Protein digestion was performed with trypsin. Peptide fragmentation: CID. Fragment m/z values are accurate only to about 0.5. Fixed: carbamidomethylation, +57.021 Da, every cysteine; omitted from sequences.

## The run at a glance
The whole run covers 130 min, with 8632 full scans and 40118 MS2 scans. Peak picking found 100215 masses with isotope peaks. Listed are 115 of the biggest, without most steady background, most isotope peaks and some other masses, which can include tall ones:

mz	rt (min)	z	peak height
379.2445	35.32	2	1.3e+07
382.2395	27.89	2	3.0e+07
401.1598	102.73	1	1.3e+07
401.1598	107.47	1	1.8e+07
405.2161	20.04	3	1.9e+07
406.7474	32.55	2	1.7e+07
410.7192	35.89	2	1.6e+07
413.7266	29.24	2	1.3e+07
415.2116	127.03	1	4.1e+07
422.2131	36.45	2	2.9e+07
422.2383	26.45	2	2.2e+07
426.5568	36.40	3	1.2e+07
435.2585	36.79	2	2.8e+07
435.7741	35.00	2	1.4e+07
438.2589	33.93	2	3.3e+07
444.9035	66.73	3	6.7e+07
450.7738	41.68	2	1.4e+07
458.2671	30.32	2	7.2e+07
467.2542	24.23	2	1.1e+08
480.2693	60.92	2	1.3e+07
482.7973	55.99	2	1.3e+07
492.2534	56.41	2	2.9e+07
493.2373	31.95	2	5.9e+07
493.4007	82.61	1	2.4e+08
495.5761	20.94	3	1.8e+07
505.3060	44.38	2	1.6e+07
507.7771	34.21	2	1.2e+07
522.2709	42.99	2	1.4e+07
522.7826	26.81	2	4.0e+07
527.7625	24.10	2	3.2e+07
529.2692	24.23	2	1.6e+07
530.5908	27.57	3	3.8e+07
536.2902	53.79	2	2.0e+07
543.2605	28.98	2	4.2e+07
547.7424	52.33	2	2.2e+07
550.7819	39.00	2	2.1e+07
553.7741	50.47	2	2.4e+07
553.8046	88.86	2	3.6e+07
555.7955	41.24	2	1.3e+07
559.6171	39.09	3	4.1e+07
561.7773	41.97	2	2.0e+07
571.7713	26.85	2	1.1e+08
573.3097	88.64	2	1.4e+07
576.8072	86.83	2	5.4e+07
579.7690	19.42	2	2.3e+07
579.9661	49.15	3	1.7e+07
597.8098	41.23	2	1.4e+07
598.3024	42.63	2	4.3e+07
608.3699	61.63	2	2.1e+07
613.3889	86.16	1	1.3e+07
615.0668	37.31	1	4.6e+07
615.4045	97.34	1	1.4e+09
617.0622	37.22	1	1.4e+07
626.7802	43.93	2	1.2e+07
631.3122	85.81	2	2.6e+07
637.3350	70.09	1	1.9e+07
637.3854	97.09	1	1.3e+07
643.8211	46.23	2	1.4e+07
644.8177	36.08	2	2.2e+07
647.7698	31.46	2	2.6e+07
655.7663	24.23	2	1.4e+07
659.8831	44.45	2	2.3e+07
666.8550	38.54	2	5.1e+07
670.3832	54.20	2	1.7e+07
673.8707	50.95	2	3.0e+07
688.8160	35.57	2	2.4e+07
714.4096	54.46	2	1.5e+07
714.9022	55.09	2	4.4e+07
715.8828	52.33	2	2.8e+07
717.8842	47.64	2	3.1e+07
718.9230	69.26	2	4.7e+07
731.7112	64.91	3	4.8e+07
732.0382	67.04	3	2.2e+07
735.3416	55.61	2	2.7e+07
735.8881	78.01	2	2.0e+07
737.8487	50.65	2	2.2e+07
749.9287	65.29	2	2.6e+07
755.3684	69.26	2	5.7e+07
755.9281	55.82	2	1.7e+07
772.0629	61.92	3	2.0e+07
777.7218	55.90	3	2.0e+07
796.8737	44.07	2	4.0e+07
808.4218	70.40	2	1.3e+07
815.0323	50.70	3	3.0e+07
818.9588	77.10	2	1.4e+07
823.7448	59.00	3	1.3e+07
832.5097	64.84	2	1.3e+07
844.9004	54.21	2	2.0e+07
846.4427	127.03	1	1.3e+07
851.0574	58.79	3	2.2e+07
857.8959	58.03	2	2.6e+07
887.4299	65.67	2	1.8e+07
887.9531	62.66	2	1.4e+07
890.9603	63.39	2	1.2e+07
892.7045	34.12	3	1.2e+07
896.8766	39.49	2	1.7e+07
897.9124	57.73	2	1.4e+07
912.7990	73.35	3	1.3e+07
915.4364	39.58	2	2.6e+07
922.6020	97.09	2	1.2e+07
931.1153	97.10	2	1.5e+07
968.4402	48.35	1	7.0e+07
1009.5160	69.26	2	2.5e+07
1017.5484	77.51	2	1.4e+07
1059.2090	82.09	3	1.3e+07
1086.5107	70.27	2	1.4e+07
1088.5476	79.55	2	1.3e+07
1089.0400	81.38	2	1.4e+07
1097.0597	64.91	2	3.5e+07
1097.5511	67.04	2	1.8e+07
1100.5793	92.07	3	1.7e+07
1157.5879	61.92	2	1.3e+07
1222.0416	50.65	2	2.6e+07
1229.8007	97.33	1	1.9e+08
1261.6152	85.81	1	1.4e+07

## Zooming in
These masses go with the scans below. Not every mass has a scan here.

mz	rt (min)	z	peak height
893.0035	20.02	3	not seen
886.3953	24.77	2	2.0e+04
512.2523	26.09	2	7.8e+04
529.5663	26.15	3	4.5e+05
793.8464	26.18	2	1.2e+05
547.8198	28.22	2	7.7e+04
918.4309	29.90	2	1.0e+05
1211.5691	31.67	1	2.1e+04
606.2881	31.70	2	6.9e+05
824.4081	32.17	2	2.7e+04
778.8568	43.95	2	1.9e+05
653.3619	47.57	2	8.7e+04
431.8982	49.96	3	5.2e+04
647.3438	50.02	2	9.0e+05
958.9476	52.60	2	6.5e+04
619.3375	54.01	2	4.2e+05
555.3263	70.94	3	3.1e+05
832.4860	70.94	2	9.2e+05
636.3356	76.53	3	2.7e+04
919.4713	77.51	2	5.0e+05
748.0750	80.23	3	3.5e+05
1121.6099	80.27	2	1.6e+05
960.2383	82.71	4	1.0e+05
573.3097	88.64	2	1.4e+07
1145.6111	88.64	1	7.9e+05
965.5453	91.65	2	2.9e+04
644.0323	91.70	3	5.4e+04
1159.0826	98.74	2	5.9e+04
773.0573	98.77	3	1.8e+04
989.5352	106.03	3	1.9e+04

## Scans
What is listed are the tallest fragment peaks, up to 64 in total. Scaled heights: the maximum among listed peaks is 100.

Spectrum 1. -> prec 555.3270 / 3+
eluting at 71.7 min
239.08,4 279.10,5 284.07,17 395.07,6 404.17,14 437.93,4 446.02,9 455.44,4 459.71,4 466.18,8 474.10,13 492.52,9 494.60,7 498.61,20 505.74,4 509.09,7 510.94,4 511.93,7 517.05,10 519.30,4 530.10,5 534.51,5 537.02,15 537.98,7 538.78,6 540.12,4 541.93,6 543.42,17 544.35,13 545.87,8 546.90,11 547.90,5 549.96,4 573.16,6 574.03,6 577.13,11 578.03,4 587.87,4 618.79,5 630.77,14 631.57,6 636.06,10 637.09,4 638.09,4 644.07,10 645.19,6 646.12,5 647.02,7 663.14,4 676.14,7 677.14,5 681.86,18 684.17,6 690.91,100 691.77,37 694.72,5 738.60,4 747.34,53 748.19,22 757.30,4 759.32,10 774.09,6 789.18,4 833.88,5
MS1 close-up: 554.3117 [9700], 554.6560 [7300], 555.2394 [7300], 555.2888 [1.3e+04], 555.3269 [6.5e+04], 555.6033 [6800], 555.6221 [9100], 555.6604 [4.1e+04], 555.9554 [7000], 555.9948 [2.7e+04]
Annotated peaks: y3 +QEK (404.17), y4 +L (517.05), y6 +QE (774.09), y8²⁺ +IT (494.60), y12²⁺ (690.91), y13²⁺ +L (747.34), b3 +GLL (284.07), b6 +PPV (577.13), b7 +V (676.14), b8 +I (789.18), b9²⁺ +T (446.02), b12²⁺ +QEL (630.77), b14²⁺ +QE (759.32), y12-H2O²⁺ (681.86), b6 iso1 (578.03)
Sequence: GLLPPVVITQELQEK
Estimated confidence: confident, 99%
Other possibilities: none

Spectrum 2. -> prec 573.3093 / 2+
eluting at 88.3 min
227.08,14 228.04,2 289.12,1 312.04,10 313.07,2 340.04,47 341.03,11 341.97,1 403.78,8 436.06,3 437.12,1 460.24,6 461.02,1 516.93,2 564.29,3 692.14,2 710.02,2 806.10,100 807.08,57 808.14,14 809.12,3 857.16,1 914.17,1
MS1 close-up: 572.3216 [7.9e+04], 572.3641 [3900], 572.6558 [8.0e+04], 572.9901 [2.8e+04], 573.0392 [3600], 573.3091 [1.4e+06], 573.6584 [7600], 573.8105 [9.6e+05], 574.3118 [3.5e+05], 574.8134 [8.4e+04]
Annotated peaks: y4 (436.06), y7 +PSW (806.10), y7²⁺ (403.78), y8²⁺ +I (460.24), y9²⁺ +L (516.93), b2 +[Acetyl]-AL (227.08), b3 +I (340.04), a3 (312.04), parent-H2O²⁺ (564.29), y7 iso1 (807.08)
Sequence: [Acetyl]-ALIPSWFGGR
Estimated confidence: confident, 99%
Other possibilities: none

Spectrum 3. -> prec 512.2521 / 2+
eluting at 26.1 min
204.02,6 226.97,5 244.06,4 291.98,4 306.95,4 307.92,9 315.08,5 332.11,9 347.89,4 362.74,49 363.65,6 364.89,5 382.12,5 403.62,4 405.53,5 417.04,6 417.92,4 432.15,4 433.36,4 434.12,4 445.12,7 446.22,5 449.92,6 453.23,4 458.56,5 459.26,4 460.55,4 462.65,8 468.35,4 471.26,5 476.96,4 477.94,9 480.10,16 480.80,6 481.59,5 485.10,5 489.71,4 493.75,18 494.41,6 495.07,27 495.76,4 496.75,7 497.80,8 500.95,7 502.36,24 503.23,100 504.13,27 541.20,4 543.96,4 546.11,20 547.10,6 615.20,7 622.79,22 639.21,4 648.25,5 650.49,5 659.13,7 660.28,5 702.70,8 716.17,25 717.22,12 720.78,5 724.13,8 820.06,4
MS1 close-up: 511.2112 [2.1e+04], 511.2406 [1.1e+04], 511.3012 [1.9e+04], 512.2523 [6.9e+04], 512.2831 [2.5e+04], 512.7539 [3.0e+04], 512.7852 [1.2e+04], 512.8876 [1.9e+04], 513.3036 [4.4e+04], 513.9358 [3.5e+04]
Annotated peaks: y2 +GK (204.02), y3 +Q (332.11), y4 +I (445.12), y5 +T (546.11), y7 +GL (716.17), b2 +CM[Oxidation] (307.92), b4 +GL (477.94), parent-H2O²⁺ (503.23), y5 iso1 (547.10), y7 iso1 (717.22)
Sequence: CM[Oxidation]GLTIQGK
Estimated confidence: confident, 99%
Other possibilities: none

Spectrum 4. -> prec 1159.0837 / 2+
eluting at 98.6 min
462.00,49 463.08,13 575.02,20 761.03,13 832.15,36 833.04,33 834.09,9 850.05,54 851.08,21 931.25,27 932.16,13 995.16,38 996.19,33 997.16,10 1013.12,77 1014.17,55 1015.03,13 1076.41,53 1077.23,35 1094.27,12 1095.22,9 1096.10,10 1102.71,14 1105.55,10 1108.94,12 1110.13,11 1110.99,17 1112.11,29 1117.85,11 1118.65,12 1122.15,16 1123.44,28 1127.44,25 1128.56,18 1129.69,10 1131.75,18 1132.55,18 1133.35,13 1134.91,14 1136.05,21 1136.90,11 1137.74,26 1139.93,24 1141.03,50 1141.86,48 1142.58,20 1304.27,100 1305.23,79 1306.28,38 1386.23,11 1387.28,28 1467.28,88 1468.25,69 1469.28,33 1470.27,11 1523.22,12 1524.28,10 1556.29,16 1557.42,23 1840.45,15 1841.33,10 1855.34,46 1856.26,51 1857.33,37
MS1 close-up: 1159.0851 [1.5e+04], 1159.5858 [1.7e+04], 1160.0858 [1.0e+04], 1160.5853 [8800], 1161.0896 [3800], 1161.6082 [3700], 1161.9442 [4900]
Annotated peaks: y4 (462.00), y5 +L (575.02), y7 +GE (761.03), y9 +GL (931.25), y10 +Y (1094.27), y12 +PL (1304.27), y13 +Y (1467.28), b8 (850.05), b9 +Y (1013.12), b12 +PLY (1386.23), b14 +GL (1556.29), b8-H2O (832.15), b9-H2O (995.16), y4 iso1 (463.08), b8 iso1 (851.08), y9 iso1 (932.16), b9 iso1 (1014.17), y10 iso1 (1095.22), y12 iso1 (1305.23), y13 iso1 (1468.25)
Sequence: FQGGSPYIYPLYGLGELPQAF
Estimated confidence: fairly confident, 85%
Other possibilities: none of these (doubtful, 15%)

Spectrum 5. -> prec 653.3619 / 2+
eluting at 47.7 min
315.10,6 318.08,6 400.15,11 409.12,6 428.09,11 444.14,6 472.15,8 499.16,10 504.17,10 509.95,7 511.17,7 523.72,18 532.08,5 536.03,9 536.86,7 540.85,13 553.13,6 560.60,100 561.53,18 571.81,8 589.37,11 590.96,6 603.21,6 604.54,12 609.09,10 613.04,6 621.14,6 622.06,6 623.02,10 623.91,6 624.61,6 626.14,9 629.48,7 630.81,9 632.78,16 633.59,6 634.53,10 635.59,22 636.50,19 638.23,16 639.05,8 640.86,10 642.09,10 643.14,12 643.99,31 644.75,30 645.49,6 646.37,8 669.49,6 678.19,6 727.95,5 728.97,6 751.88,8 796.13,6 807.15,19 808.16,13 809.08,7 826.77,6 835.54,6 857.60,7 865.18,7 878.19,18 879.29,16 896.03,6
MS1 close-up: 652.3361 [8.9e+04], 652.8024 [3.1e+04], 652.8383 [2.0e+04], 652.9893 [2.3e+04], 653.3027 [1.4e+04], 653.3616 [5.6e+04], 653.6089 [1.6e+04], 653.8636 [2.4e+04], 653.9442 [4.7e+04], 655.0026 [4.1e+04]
Annotated peaks: y3 +NGK (318.08), y7 (807.15), y8 +A (878.19), b3 +ISN (315.10), b4 +I (428.09), b5 +A (499.16), a4 or y4-NH3 (400.15)
Sequence: ISNIAYNIVNGK
Estimated confidence: confident, 99%
Other possibilities: none

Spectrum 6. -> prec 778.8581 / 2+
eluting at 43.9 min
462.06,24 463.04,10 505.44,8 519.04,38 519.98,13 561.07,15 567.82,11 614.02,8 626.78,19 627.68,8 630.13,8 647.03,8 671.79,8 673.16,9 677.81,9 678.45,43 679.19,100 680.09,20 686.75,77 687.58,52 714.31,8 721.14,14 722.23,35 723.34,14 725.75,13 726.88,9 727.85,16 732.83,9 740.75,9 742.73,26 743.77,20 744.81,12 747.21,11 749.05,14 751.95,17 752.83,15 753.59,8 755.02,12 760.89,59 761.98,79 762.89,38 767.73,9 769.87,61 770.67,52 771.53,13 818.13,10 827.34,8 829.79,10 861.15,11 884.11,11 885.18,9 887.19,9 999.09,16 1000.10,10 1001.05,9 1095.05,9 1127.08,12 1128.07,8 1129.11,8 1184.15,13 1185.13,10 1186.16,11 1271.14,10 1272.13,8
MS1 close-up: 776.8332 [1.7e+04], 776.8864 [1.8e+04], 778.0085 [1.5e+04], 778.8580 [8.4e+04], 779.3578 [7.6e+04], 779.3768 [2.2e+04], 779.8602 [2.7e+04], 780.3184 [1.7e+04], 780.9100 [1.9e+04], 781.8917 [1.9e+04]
Annotated peaks: y3 +WEK (462.06), y4 +V (561.07), y5 +C (721.14), y6 +Y (884.11), y7 +D (999.09), y9 +GQ (1184.15), y11²⁺ +TS (686.75), y12²⁺ +A (722.23), b7 (673.16), b8-H2O (818.13), parent-H2O²⁺ (769.87), y3 iso1 (463.04), y7 iso1 (1000.10), y9 iso1 (1185.13)
Sequence: IATSGQDYCVWEK
Estimated confidence: confident, 99%
Other possibilities: none

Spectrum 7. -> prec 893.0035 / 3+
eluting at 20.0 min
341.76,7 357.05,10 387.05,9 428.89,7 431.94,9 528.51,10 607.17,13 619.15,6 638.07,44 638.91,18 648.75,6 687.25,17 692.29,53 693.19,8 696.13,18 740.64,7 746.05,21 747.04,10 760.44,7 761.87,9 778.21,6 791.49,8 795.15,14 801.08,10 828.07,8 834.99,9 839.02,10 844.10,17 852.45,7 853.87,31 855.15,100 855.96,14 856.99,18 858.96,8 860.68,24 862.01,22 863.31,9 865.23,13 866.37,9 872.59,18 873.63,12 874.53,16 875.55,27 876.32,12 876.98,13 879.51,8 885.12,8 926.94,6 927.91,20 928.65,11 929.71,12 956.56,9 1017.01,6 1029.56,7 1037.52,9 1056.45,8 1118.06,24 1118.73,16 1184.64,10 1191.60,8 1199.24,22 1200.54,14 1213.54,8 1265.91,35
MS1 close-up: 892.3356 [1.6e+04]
Annotated peaks: none
Sequence: no peptide assigned

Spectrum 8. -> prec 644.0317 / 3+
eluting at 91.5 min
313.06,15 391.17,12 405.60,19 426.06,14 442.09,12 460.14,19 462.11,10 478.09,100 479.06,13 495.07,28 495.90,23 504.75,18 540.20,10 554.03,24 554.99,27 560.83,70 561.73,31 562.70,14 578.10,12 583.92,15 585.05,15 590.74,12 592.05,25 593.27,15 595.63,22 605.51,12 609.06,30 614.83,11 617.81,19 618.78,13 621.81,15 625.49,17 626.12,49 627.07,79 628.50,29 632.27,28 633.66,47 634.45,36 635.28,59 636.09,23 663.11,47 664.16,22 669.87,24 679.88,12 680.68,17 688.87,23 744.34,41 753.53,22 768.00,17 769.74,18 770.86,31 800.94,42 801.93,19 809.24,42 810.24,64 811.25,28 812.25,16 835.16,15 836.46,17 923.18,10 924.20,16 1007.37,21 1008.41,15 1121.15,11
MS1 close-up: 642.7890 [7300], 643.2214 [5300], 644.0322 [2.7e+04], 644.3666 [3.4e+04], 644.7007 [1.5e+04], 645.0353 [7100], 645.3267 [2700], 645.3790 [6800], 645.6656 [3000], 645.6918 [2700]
Annotated peaks: y3 +PFK (391.17), y4 +S (478.09), y5 +N (592.05), y6 +A (663.11), y7 +F (810.24), y7²⁺ (405.60), y8 +L (923.18), y8²⁺ (462.11), y11²⁺ +ATA (583.92), y13²⁺ +PI (688.87), y15²⁺ +LQ (809.24), b4 (313.06), b5 +L (426.06), b6 +Q (554.03), b11 (1007.37), b12²⁺ +L (560.83), b14²⁺ +FA (669.87), b16²⁺ +NS (770.86), b11-H2O²⁺ (495.07), y4 iso1 (479.06), y6 iso1 (664.16), y7 iso1 (811.25), b11 iso1 (1008.41)
Sequence: AGLALQPIATALFANSPFK
Estimated confidence: confident, 99%
Other possibilities: none

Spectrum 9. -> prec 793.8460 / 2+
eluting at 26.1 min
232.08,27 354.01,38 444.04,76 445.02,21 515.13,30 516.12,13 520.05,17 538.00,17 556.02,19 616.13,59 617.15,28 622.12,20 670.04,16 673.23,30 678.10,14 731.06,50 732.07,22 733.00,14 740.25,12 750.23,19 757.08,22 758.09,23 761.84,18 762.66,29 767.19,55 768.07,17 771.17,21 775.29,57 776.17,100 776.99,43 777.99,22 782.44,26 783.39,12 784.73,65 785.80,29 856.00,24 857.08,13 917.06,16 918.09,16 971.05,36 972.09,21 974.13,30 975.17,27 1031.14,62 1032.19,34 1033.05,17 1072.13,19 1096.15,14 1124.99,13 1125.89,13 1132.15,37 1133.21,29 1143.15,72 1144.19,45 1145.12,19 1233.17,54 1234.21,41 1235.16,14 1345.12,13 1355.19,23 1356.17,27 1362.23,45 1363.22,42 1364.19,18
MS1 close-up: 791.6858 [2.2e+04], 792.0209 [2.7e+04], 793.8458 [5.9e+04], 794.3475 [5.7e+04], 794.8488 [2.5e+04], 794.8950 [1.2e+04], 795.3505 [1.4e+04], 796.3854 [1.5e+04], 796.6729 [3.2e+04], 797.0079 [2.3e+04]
Annotated peaks: y2 +GR (232.08), y4 +PD (444.04), y5 +A (515.13), y6 +T (616.13), y7 +D (731.06), y8 +W (917.06), y9 +G (974.13), y10 +G (1031.14), y11 +T (1132.15), y12 +T (1233.17), y13 +E (1362.23), y14²⁺ +H (750.23), b3 +SHE (354.01), b5 +TT (556.02), b7 +GG (670.04), b8 +W (856.00), b9 +D (971.05), b10 +T (1072.13), b11 +A (1143.15), b13 +PD (1355.19), b13²⁺ (678.10), b5-H2O (538.00), parent-H2O²⁺ (784.73), y4 iso1 (445.02), y7 iso1 (732.07), b8 iso1 (857.08), b9 iso1 (972.09), y10 iso1 (1032.19), y11 iso1 (1133.21), b11 iso1 (1144.19), y12 iso1 (1234.21), y13 iso1 (1363.22)
Sequence: SHETTGGWDTAPDGR
Estimated confidence: confident, 99%
Other possibilities: none

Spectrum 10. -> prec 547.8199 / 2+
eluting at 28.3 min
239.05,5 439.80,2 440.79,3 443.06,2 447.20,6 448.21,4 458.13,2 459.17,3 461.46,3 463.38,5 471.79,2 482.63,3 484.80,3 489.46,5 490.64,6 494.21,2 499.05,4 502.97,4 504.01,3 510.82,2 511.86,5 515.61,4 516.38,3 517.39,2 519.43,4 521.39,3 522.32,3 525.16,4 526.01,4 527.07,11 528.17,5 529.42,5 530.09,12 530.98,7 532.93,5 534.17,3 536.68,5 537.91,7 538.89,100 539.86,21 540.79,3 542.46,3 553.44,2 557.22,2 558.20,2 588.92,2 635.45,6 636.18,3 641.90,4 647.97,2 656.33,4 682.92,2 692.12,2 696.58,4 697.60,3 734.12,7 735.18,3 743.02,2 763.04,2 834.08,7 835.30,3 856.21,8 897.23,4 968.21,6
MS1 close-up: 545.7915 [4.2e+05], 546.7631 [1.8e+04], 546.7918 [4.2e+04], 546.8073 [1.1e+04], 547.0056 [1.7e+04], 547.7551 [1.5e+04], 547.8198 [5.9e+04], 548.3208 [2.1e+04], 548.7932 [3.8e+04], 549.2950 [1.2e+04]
Annotated peaks: y4 (458.13), y5 +V (557.22), y8 +ISV (856.21), b5 (537.91), b7 +VP (734.12), parent-H2O²⁺ (538.89), b7 iso1 (735.18)
Sequence: HTISVVPVSR
Estimated confidence: fairly confident, 95%
Other possibilities: none

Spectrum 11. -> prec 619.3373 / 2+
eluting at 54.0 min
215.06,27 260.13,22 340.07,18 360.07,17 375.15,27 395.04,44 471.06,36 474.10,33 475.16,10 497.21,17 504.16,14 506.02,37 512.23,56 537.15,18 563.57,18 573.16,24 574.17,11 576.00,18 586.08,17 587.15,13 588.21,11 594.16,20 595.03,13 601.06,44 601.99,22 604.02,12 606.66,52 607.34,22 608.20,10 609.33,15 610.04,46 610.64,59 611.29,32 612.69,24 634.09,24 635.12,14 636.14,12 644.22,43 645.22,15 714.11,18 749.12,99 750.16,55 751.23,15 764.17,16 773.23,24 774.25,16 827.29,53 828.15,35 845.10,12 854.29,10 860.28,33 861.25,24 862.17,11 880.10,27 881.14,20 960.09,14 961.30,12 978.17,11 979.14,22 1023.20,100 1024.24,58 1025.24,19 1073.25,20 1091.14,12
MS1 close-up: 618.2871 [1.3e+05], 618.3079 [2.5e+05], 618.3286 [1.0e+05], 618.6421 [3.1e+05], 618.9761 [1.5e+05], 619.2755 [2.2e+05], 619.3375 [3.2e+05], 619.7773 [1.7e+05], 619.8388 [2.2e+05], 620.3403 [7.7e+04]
Annotated peaks: y2 +LK (260.13), y4 +DV (474.10), y5 +V (573.16), y6 +A (644.22), y7 +E (773.23), y8 +S (860.28), y9 +Y (1023.20), y9²⁺ (512.23), b2 +IT (215.06), b5 +YSE (594.16), b7 +AV (764.17), b9 +DV (978.17), b3-H2O (360.07), parent-H2O²⁺ (610.64), y4 iso1 (475.16), y5 iso1 (574.17), y6 iso1 (645.22), y9 iso1 (1024.24)
Sequence: ITYSEAVDVLK
Estimated confidence: confident, 99%
Other possibilities: none

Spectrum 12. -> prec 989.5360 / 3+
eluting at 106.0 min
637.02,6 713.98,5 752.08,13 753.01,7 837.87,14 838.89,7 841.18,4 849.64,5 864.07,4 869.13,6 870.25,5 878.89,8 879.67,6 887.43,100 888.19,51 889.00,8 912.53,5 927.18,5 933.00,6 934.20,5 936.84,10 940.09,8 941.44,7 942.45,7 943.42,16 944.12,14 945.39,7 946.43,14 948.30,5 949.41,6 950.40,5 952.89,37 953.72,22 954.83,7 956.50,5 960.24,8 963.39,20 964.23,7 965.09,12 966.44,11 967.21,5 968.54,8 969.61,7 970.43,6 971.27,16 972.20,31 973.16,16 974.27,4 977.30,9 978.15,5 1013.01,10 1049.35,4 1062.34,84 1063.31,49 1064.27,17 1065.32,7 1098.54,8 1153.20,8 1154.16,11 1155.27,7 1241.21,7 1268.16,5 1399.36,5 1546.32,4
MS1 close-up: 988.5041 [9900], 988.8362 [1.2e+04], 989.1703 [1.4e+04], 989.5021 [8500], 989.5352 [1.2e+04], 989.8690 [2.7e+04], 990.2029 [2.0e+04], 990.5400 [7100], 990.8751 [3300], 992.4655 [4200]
Annotated peaks: b10 (963.39), b10 iso1 (964.23)
Sequence: VGLVAPIDVVVPPGNTGLDPSQTSFFQVL
Estimated confidence: leaning, 80%
Other possibilities: none of these (doubtful, 20%)

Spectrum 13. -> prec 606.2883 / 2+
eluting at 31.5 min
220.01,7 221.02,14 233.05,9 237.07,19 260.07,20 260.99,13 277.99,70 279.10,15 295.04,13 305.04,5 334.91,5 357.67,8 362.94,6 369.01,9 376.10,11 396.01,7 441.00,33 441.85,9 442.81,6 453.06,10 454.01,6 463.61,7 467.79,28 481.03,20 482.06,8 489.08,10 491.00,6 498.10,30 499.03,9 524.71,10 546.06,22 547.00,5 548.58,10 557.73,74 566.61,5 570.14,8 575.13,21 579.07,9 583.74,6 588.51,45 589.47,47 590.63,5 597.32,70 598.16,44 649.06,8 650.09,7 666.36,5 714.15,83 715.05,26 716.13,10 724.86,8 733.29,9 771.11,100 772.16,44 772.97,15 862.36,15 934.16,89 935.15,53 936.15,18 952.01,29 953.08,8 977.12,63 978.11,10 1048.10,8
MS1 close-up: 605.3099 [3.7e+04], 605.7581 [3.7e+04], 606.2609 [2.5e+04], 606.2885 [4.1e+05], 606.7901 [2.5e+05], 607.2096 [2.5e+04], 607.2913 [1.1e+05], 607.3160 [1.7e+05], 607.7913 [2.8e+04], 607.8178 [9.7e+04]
Annotated peaks: y2 +IK (260.07), y4 +ND (489.08), y5 +G (546.06), y7 +PA (714.15), y7²⁺ (357.67), y8 +G (771.11), y9 +Y (934.16), y9²⁺ (467.79), y10²⁺ +N (524.71), b2 +YN (277.99), b3 +Y (441.00), b4 +G (498.10), b9 (952.01), b4-NH3 (481.03), b6-NH3 (649.06), y10 or b10-NH3 (1048.10), parent-H2O²⁺ (597.32), b3 iso1 (441.85), b4-NH3 iso1 (482.06), b4 iso1 (499.03), y5 iso1 (547.00), y7 iso1 (715.05), y8 iso1 (772.16), y9 iso1 (935.15), b9 iso1 (953.08)
Sequence: YNYGPAGNDIK
Estimated confidence: confident, 99%
Other possibilities: none

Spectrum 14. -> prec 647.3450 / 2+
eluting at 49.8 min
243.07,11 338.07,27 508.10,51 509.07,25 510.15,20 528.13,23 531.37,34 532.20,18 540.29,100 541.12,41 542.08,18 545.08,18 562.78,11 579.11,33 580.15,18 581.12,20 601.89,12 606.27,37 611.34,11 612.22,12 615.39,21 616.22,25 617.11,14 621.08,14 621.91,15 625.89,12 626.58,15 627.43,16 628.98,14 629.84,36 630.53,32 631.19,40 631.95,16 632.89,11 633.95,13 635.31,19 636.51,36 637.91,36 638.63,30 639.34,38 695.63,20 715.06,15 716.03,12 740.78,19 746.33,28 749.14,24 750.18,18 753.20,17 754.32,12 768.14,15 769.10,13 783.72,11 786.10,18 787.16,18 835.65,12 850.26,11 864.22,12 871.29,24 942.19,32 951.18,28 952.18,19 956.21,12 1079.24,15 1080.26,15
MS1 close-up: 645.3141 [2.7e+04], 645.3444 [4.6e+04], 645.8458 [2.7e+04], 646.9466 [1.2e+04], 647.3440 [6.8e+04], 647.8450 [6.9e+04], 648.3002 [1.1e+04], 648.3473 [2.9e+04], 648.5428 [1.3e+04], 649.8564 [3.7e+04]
Annotated peaks: y2 +YR (338.07), y4 +GL (508.10), y5 +A (579.11), y7 +GL (749.14), y8 +D (864.22), y9 +S (951.18), y10 +Q (1079.24), y10²⁺ (540.29), b5 (545.08), b7 +GL (715.06), b8 +A (786.10), b10 +GL (956.21), b5-NH3 (528.13), b8-H2O (768.14), parent-H2O²⁺ (637.91), y9 iso1 (952.18)
Sequence: TLQSDGLAGLYR
Estimated confidence: confident, 99%
Other possibilities: none

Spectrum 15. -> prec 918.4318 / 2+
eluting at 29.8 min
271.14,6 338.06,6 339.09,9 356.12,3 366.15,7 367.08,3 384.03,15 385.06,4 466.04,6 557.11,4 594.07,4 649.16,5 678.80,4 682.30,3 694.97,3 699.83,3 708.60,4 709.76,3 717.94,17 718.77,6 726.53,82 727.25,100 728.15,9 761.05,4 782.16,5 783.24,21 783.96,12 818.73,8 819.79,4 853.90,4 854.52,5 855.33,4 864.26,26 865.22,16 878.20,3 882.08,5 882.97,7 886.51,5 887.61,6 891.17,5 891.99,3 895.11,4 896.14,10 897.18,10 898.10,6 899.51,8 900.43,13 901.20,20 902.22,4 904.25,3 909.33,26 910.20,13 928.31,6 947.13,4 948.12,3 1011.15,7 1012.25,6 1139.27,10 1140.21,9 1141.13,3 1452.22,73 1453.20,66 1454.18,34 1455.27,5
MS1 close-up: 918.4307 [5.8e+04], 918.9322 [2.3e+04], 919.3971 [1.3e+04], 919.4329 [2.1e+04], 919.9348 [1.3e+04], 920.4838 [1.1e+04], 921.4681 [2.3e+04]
Annotated peaks: y2 +YR (338.06), y3 +Q (466.04), y4 +Q (594.07), y5 +T (694.97), y6 +S (782.16), y7 +N (896.14), y8 +D (1011.15), y9 +Q (1139.27), y12 +PSE (1452.22), y12²⁺ (727.25), y13²⁺ +I (783.24), y14²⁺ +A (818.73), b4 (384.03), y7-H2O (878.20), b4-H2O (366.15), a4 (356.12), parent-H2O²⁺ (909.33), b4 iso1 (385.06), y12 iso1 (1453.20)
Sequence: QAAIPSEQDNSTQQYR
Estimated confidence: confident, 99%
Other possibilities: none

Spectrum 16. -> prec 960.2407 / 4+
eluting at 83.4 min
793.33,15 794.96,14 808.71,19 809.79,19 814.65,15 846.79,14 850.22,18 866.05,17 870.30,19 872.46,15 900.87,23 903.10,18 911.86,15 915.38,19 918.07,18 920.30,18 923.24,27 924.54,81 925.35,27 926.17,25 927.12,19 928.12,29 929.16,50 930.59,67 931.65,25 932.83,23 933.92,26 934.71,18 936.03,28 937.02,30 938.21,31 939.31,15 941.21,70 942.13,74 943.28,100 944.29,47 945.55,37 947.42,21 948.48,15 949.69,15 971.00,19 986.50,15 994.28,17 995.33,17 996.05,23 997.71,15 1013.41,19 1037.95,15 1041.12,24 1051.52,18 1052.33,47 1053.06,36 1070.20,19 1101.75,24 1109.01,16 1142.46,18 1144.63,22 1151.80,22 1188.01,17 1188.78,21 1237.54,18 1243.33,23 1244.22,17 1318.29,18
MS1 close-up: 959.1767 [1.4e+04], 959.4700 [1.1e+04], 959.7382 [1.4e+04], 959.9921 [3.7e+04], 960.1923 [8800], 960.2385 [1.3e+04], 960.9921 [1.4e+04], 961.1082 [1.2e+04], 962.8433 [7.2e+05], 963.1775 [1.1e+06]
Annotated peaks: none
Sequence: no confident match

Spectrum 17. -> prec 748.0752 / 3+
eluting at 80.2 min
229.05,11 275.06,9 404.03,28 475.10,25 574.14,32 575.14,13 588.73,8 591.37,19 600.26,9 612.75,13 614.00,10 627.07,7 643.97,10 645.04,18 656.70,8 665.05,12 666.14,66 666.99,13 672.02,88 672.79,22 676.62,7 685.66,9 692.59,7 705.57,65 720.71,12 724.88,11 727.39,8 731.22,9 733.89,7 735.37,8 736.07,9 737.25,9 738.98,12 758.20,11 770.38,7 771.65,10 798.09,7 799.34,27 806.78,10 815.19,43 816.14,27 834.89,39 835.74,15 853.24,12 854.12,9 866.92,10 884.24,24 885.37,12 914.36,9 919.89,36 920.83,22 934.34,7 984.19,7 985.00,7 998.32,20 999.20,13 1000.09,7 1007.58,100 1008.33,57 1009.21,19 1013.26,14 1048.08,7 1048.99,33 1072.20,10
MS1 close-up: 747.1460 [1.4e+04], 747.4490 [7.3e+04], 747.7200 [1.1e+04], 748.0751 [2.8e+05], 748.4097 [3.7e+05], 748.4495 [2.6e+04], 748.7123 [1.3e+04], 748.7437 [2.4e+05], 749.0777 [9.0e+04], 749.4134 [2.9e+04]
Annotated peaks: y3 +GAK (275.06), y4 +E (404.03), y5 +A (475.10), y6 +V (574.14), y8 +LA (758.20), y9 +G (815.19), y10 +V (914.36), y22²⁺ (1007.58), y23²⁺ +E (1072.20), b2 +VE (229.05), b9 (853.24), b17²⁺ (799.34), b18²⁺ +A (834.89), b19²⁺ +V (884.24), b20²⁺ +A (919.89), b23²⁺ +EGA (1048.99), b7-NH3 (666.14), b16-H2O²⁺ (733.89), y6 iso1 (575.14), b7-NH3 iso1 (666.99), y9 iso1 (816.14)
Sequence: VEPGSNVAVFGLGTVGLAVAEGAK
Estimated confidence: confident, 99%
Other possibilities: none

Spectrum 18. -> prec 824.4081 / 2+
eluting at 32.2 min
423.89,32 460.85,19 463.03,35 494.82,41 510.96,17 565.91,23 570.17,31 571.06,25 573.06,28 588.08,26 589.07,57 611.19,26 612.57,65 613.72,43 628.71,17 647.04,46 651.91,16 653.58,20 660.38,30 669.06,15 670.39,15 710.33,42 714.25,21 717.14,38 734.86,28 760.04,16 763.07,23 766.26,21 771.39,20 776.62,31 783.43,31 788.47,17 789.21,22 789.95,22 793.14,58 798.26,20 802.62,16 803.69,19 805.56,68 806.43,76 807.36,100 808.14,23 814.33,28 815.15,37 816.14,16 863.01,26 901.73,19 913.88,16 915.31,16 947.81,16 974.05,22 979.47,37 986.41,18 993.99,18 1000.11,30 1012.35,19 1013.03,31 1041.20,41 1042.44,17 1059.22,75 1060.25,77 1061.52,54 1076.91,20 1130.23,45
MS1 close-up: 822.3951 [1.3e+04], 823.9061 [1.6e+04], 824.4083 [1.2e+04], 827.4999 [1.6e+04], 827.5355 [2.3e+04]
Annotated peaks: y6 (647.04), y8 +SE (863.01), y10 +PV (1059.22), y11 +A (1130.23), b6 (588.08), b10 (1000.11), b8-H2O (766.26)
Sequence: SQAVMAPVSEPTSTNK with an M+1 precursor
Estimated confidence: tentative, 50%
Other possibilities: none of these (tentative, 50%)

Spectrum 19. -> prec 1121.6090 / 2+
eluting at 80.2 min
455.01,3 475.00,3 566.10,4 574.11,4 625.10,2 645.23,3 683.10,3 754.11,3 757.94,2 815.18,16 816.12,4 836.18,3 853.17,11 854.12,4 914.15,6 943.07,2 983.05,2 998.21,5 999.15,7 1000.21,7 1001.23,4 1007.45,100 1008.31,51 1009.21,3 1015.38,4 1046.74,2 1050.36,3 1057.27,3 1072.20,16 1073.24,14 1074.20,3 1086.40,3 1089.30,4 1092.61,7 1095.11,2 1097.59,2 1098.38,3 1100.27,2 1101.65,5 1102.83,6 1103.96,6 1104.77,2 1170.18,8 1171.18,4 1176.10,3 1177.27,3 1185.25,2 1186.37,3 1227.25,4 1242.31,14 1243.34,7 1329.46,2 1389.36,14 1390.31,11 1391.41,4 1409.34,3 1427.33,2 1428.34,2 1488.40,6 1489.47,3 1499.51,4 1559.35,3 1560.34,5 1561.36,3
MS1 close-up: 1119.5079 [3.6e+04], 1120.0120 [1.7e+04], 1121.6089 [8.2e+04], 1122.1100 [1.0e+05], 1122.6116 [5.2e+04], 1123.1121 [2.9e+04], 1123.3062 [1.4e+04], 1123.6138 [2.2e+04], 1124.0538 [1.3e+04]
The same neutral mass as scan 17, at another charge and at about the same time. Recurring here: that scan's b9, y5, y6, y9, y10 and y22²⁺.
Annotated peaks: y5 (475.00), y6 +V (574.11), y9 +GLA (815.18), y10 +V (914.15), y11 +T (1015.38), y12 +G (1072.20), y13 +L (1185.25), y14 +G (1242.31), y15 +F (1389.36), y16 +V (1488.40), y22²⁺ (1007.45), b7 (683.10), b8 +A (754.11), b9 +V (853.17), b10 +F (1000.21), b11 +G (1057.27), b12 +L (1170.18), b13 +G (1227.25), b15 +TV (1427.33), b9-NH3 (836.18), b10-NH3 (983.05), b15-H2O (1409.34), y9 iso1 (816.12), b9 iso1 (854.12), b10 iso1 (1001.23), b12 iso1 (1171.18), y14 iso1 (1243.34), y15 iso1 (1390.31), b15 iso1 (1428.34), y16 iso1 (1489.47)
Sequence: VEPGSNVAVFGLGTVGLAVAEGAK
Estimated confidence: confident, 99%
Other possibilities: none

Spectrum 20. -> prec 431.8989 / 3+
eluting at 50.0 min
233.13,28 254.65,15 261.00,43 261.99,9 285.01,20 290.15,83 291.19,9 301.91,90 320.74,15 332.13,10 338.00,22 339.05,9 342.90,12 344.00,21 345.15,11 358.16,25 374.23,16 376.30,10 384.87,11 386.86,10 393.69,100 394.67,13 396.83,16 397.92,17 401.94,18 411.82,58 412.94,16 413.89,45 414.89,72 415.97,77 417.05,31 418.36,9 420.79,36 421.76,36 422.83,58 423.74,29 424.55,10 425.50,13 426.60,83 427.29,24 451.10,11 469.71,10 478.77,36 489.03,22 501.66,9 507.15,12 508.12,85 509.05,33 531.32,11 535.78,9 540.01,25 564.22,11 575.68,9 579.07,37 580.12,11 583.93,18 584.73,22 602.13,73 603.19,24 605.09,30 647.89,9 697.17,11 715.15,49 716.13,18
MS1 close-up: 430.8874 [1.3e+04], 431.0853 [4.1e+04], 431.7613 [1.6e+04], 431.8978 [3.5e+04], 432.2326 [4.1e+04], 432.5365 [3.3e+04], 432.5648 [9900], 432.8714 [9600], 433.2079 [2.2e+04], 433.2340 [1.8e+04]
Same neutral mass as scan 14, at another charge and at about the same time. Recurring here: scan 14's b7, y2, y4 and y5.
Annotated peaks: y2 +YR (338.00), y3 +L (451.10), y4 +G (508.12), y5 +A (579.07), b6 (602.13), b6²⁺ (301.91), b7 +L (715.15), b7²⁺ (358.16), b8²⁺ +A (393.69), b10²⁺ +GL (478.77), y4 iso1 (509.05), y5 iso1 (580.12), b6 iso1 (603.19), b7 iso1 (716.13)
Sequence: TLQSDGLAGLYR
Estimated confidence: confident, 99%
Other possibilities: none

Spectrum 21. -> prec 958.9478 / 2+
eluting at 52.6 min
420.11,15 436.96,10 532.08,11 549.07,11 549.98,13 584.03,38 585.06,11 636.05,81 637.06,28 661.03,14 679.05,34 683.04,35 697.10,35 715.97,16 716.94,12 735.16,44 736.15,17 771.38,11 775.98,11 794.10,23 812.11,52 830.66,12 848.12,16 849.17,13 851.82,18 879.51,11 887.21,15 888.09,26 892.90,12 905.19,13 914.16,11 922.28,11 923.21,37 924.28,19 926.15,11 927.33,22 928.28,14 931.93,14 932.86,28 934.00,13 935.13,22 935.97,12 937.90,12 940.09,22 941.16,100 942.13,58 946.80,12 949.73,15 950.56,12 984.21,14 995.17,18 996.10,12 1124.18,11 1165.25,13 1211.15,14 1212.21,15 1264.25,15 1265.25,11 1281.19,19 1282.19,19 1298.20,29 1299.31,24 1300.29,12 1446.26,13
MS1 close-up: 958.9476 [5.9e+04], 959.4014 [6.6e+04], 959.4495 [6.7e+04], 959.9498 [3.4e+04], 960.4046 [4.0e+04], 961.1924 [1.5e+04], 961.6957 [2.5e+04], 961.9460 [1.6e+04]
Annotated peaks: y4 (420.11), y5 +E (549.07), y6 +S (636.05), y7 +V (735.16), y8 +I (848.12), y9 +F (995.17), y10 +E (1124.18), y11 +S (1211.15), y12 +S (1298.20), y17²⁺ (923.21), b9 (922.28), b12 +FIV (1281.19), b8-NH3 (775.98), b9-NH3 (905.19), b11-NH3 (1165.25), b12-NH3 (1264.25), parent-H2O²⁺ (949.73), y6 iso1 (637.06), y7 iso1 (736.15), y9 iso1 (996.10), b12-NH3 iso1 (1265.25), y12 iso1 (1299.31)
Sequence: AATNNFSSEFIVSESGEK
Estimated confidence: confident, 99%
Other possibilities: none

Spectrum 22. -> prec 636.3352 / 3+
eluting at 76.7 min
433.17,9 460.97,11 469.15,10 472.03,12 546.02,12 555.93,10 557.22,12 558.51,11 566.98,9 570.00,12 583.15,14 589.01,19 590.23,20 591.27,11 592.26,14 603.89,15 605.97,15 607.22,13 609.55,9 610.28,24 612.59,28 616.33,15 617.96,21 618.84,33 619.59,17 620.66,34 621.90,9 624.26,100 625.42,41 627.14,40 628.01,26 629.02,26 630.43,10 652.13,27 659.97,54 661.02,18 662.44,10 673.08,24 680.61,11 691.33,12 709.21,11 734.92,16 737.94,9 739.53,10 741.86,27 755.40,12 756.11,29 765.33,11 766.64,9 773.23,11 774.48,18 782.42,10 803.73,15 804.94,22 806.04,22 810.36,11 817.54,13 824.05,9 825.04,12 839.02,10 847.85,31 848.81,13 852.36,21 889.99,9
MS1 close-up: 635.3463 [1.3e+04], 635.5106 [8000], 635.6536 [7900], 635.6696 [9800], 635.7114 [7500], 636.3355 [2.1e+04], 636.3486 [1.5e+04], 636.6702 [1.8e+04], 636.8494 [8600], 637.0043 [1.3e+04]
Annotated peaks: y9²⁺ (460.97), y12²⁺ +PLS (609.55), y15²⁺ +EAN (766.64), y16²⁺ +Y (847.85), b11²⁺ (624.26), b12²⁺ +A (659.97), b15²⁺ +EQA (824.05)
Sequence: LVYEANPLSFIAEQAGGK
Estimated confidence: fairly confident, 90%
Other possibilities: none

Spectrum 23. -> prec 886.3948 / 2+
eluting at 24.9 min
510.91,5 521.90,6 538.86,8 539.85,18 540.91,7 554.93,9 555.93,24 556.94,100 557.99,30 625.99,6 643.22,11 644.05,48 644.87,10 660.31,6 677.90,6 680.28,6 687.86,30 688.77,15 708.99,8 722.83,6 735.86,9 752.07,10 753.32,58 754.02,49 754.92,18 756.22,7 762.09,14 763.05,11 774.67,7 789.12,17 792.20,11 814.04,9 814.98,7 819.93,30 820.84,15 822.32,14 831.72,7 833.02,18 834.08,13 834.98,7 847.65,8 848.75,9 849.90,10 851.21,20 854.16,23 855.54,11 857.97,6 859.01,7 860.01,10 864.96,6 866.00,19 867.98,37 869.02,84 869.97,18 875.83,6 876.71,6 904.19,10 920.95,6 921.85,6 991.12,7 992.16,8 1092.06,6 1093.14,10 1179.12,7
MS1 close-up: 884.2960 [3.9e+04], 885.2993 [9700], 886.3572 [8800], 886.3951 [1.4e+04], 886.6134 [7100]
Annotated peaks: y8 (762.09), y9 +A (833.02), y10 +A (904.19), y11 +S (991.12), y13 +ST (1179.12), y17²⁺ (792.20), b9 (867.98), b11-H2O (992.16)
Sequence: STSESTSTSAASEVDGGAK
Estimated confidence: fairly confident, 90%
Other possibilities: none

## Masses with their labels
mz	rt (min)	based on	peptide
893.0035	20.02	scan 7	no label
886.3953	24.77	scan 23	STSESTSTSAASEVDGGAK
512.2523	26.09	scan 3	CM[Oxidation]GLTIQGK
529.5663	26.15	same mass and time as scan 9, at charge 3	SHETTGGWDTAPDGR
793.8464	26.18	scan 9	SHETTGGWDTAPDGR
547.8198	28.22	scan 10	HTISVVPVSR
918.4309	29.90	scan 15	QAAIPSEQDNSTQQYR
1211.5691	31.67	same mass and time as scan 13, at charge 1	YNYGPAGNDIK
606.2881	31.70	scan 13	YNYGPAGNDIK
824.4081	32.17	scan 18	SQAVMAPVSEPTSTNK with an M+1 precursor (uncertain)
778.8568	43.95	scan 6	IATSGQDYCVWEK
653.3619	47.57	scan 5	ISNIAYNIVNGK
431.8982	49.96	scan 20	TLQSDGLAGLYR
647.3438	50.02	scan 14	TLQSDGLAGLYR
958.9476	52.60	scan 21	AATNNFSSEFIVSESGEK
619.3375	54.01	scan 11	ITYSEAVDVLK
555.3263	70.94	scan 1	GLLPPVVITQELQEK
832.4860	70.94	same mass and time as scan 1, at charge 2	GLLPPVVITQELQEK
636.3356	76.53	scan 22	LVYEANPLSFIAEQAGGK
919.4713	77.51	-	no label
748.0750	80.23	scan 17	VEPGSNVAVFGLGTVGLAVAEGAK
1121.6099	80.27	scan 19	VEPGSNVAVFGLGTVGLAVAEGAK
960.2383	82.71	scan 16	no label
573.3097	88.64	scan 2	[Acetyl]-ALIPSWFGGR
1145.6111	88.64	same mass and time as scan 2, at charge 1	[Acetyl]-ALIPSWFGGR
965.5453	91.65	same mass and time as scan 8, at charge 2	AGLALQPIATALFANSPFK
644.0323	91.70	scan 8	AGLALQPIATALFANSPFK
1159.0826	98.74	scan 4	FQGGSPYIYPLYGLGELPQAF
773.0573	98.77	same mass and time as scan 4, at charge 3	FQGGSPYIYPLYGLGELPQAF
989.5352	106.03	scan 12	VGLVAPIDVVVPPGNTGLDPSQTSFFQVL (uncertain)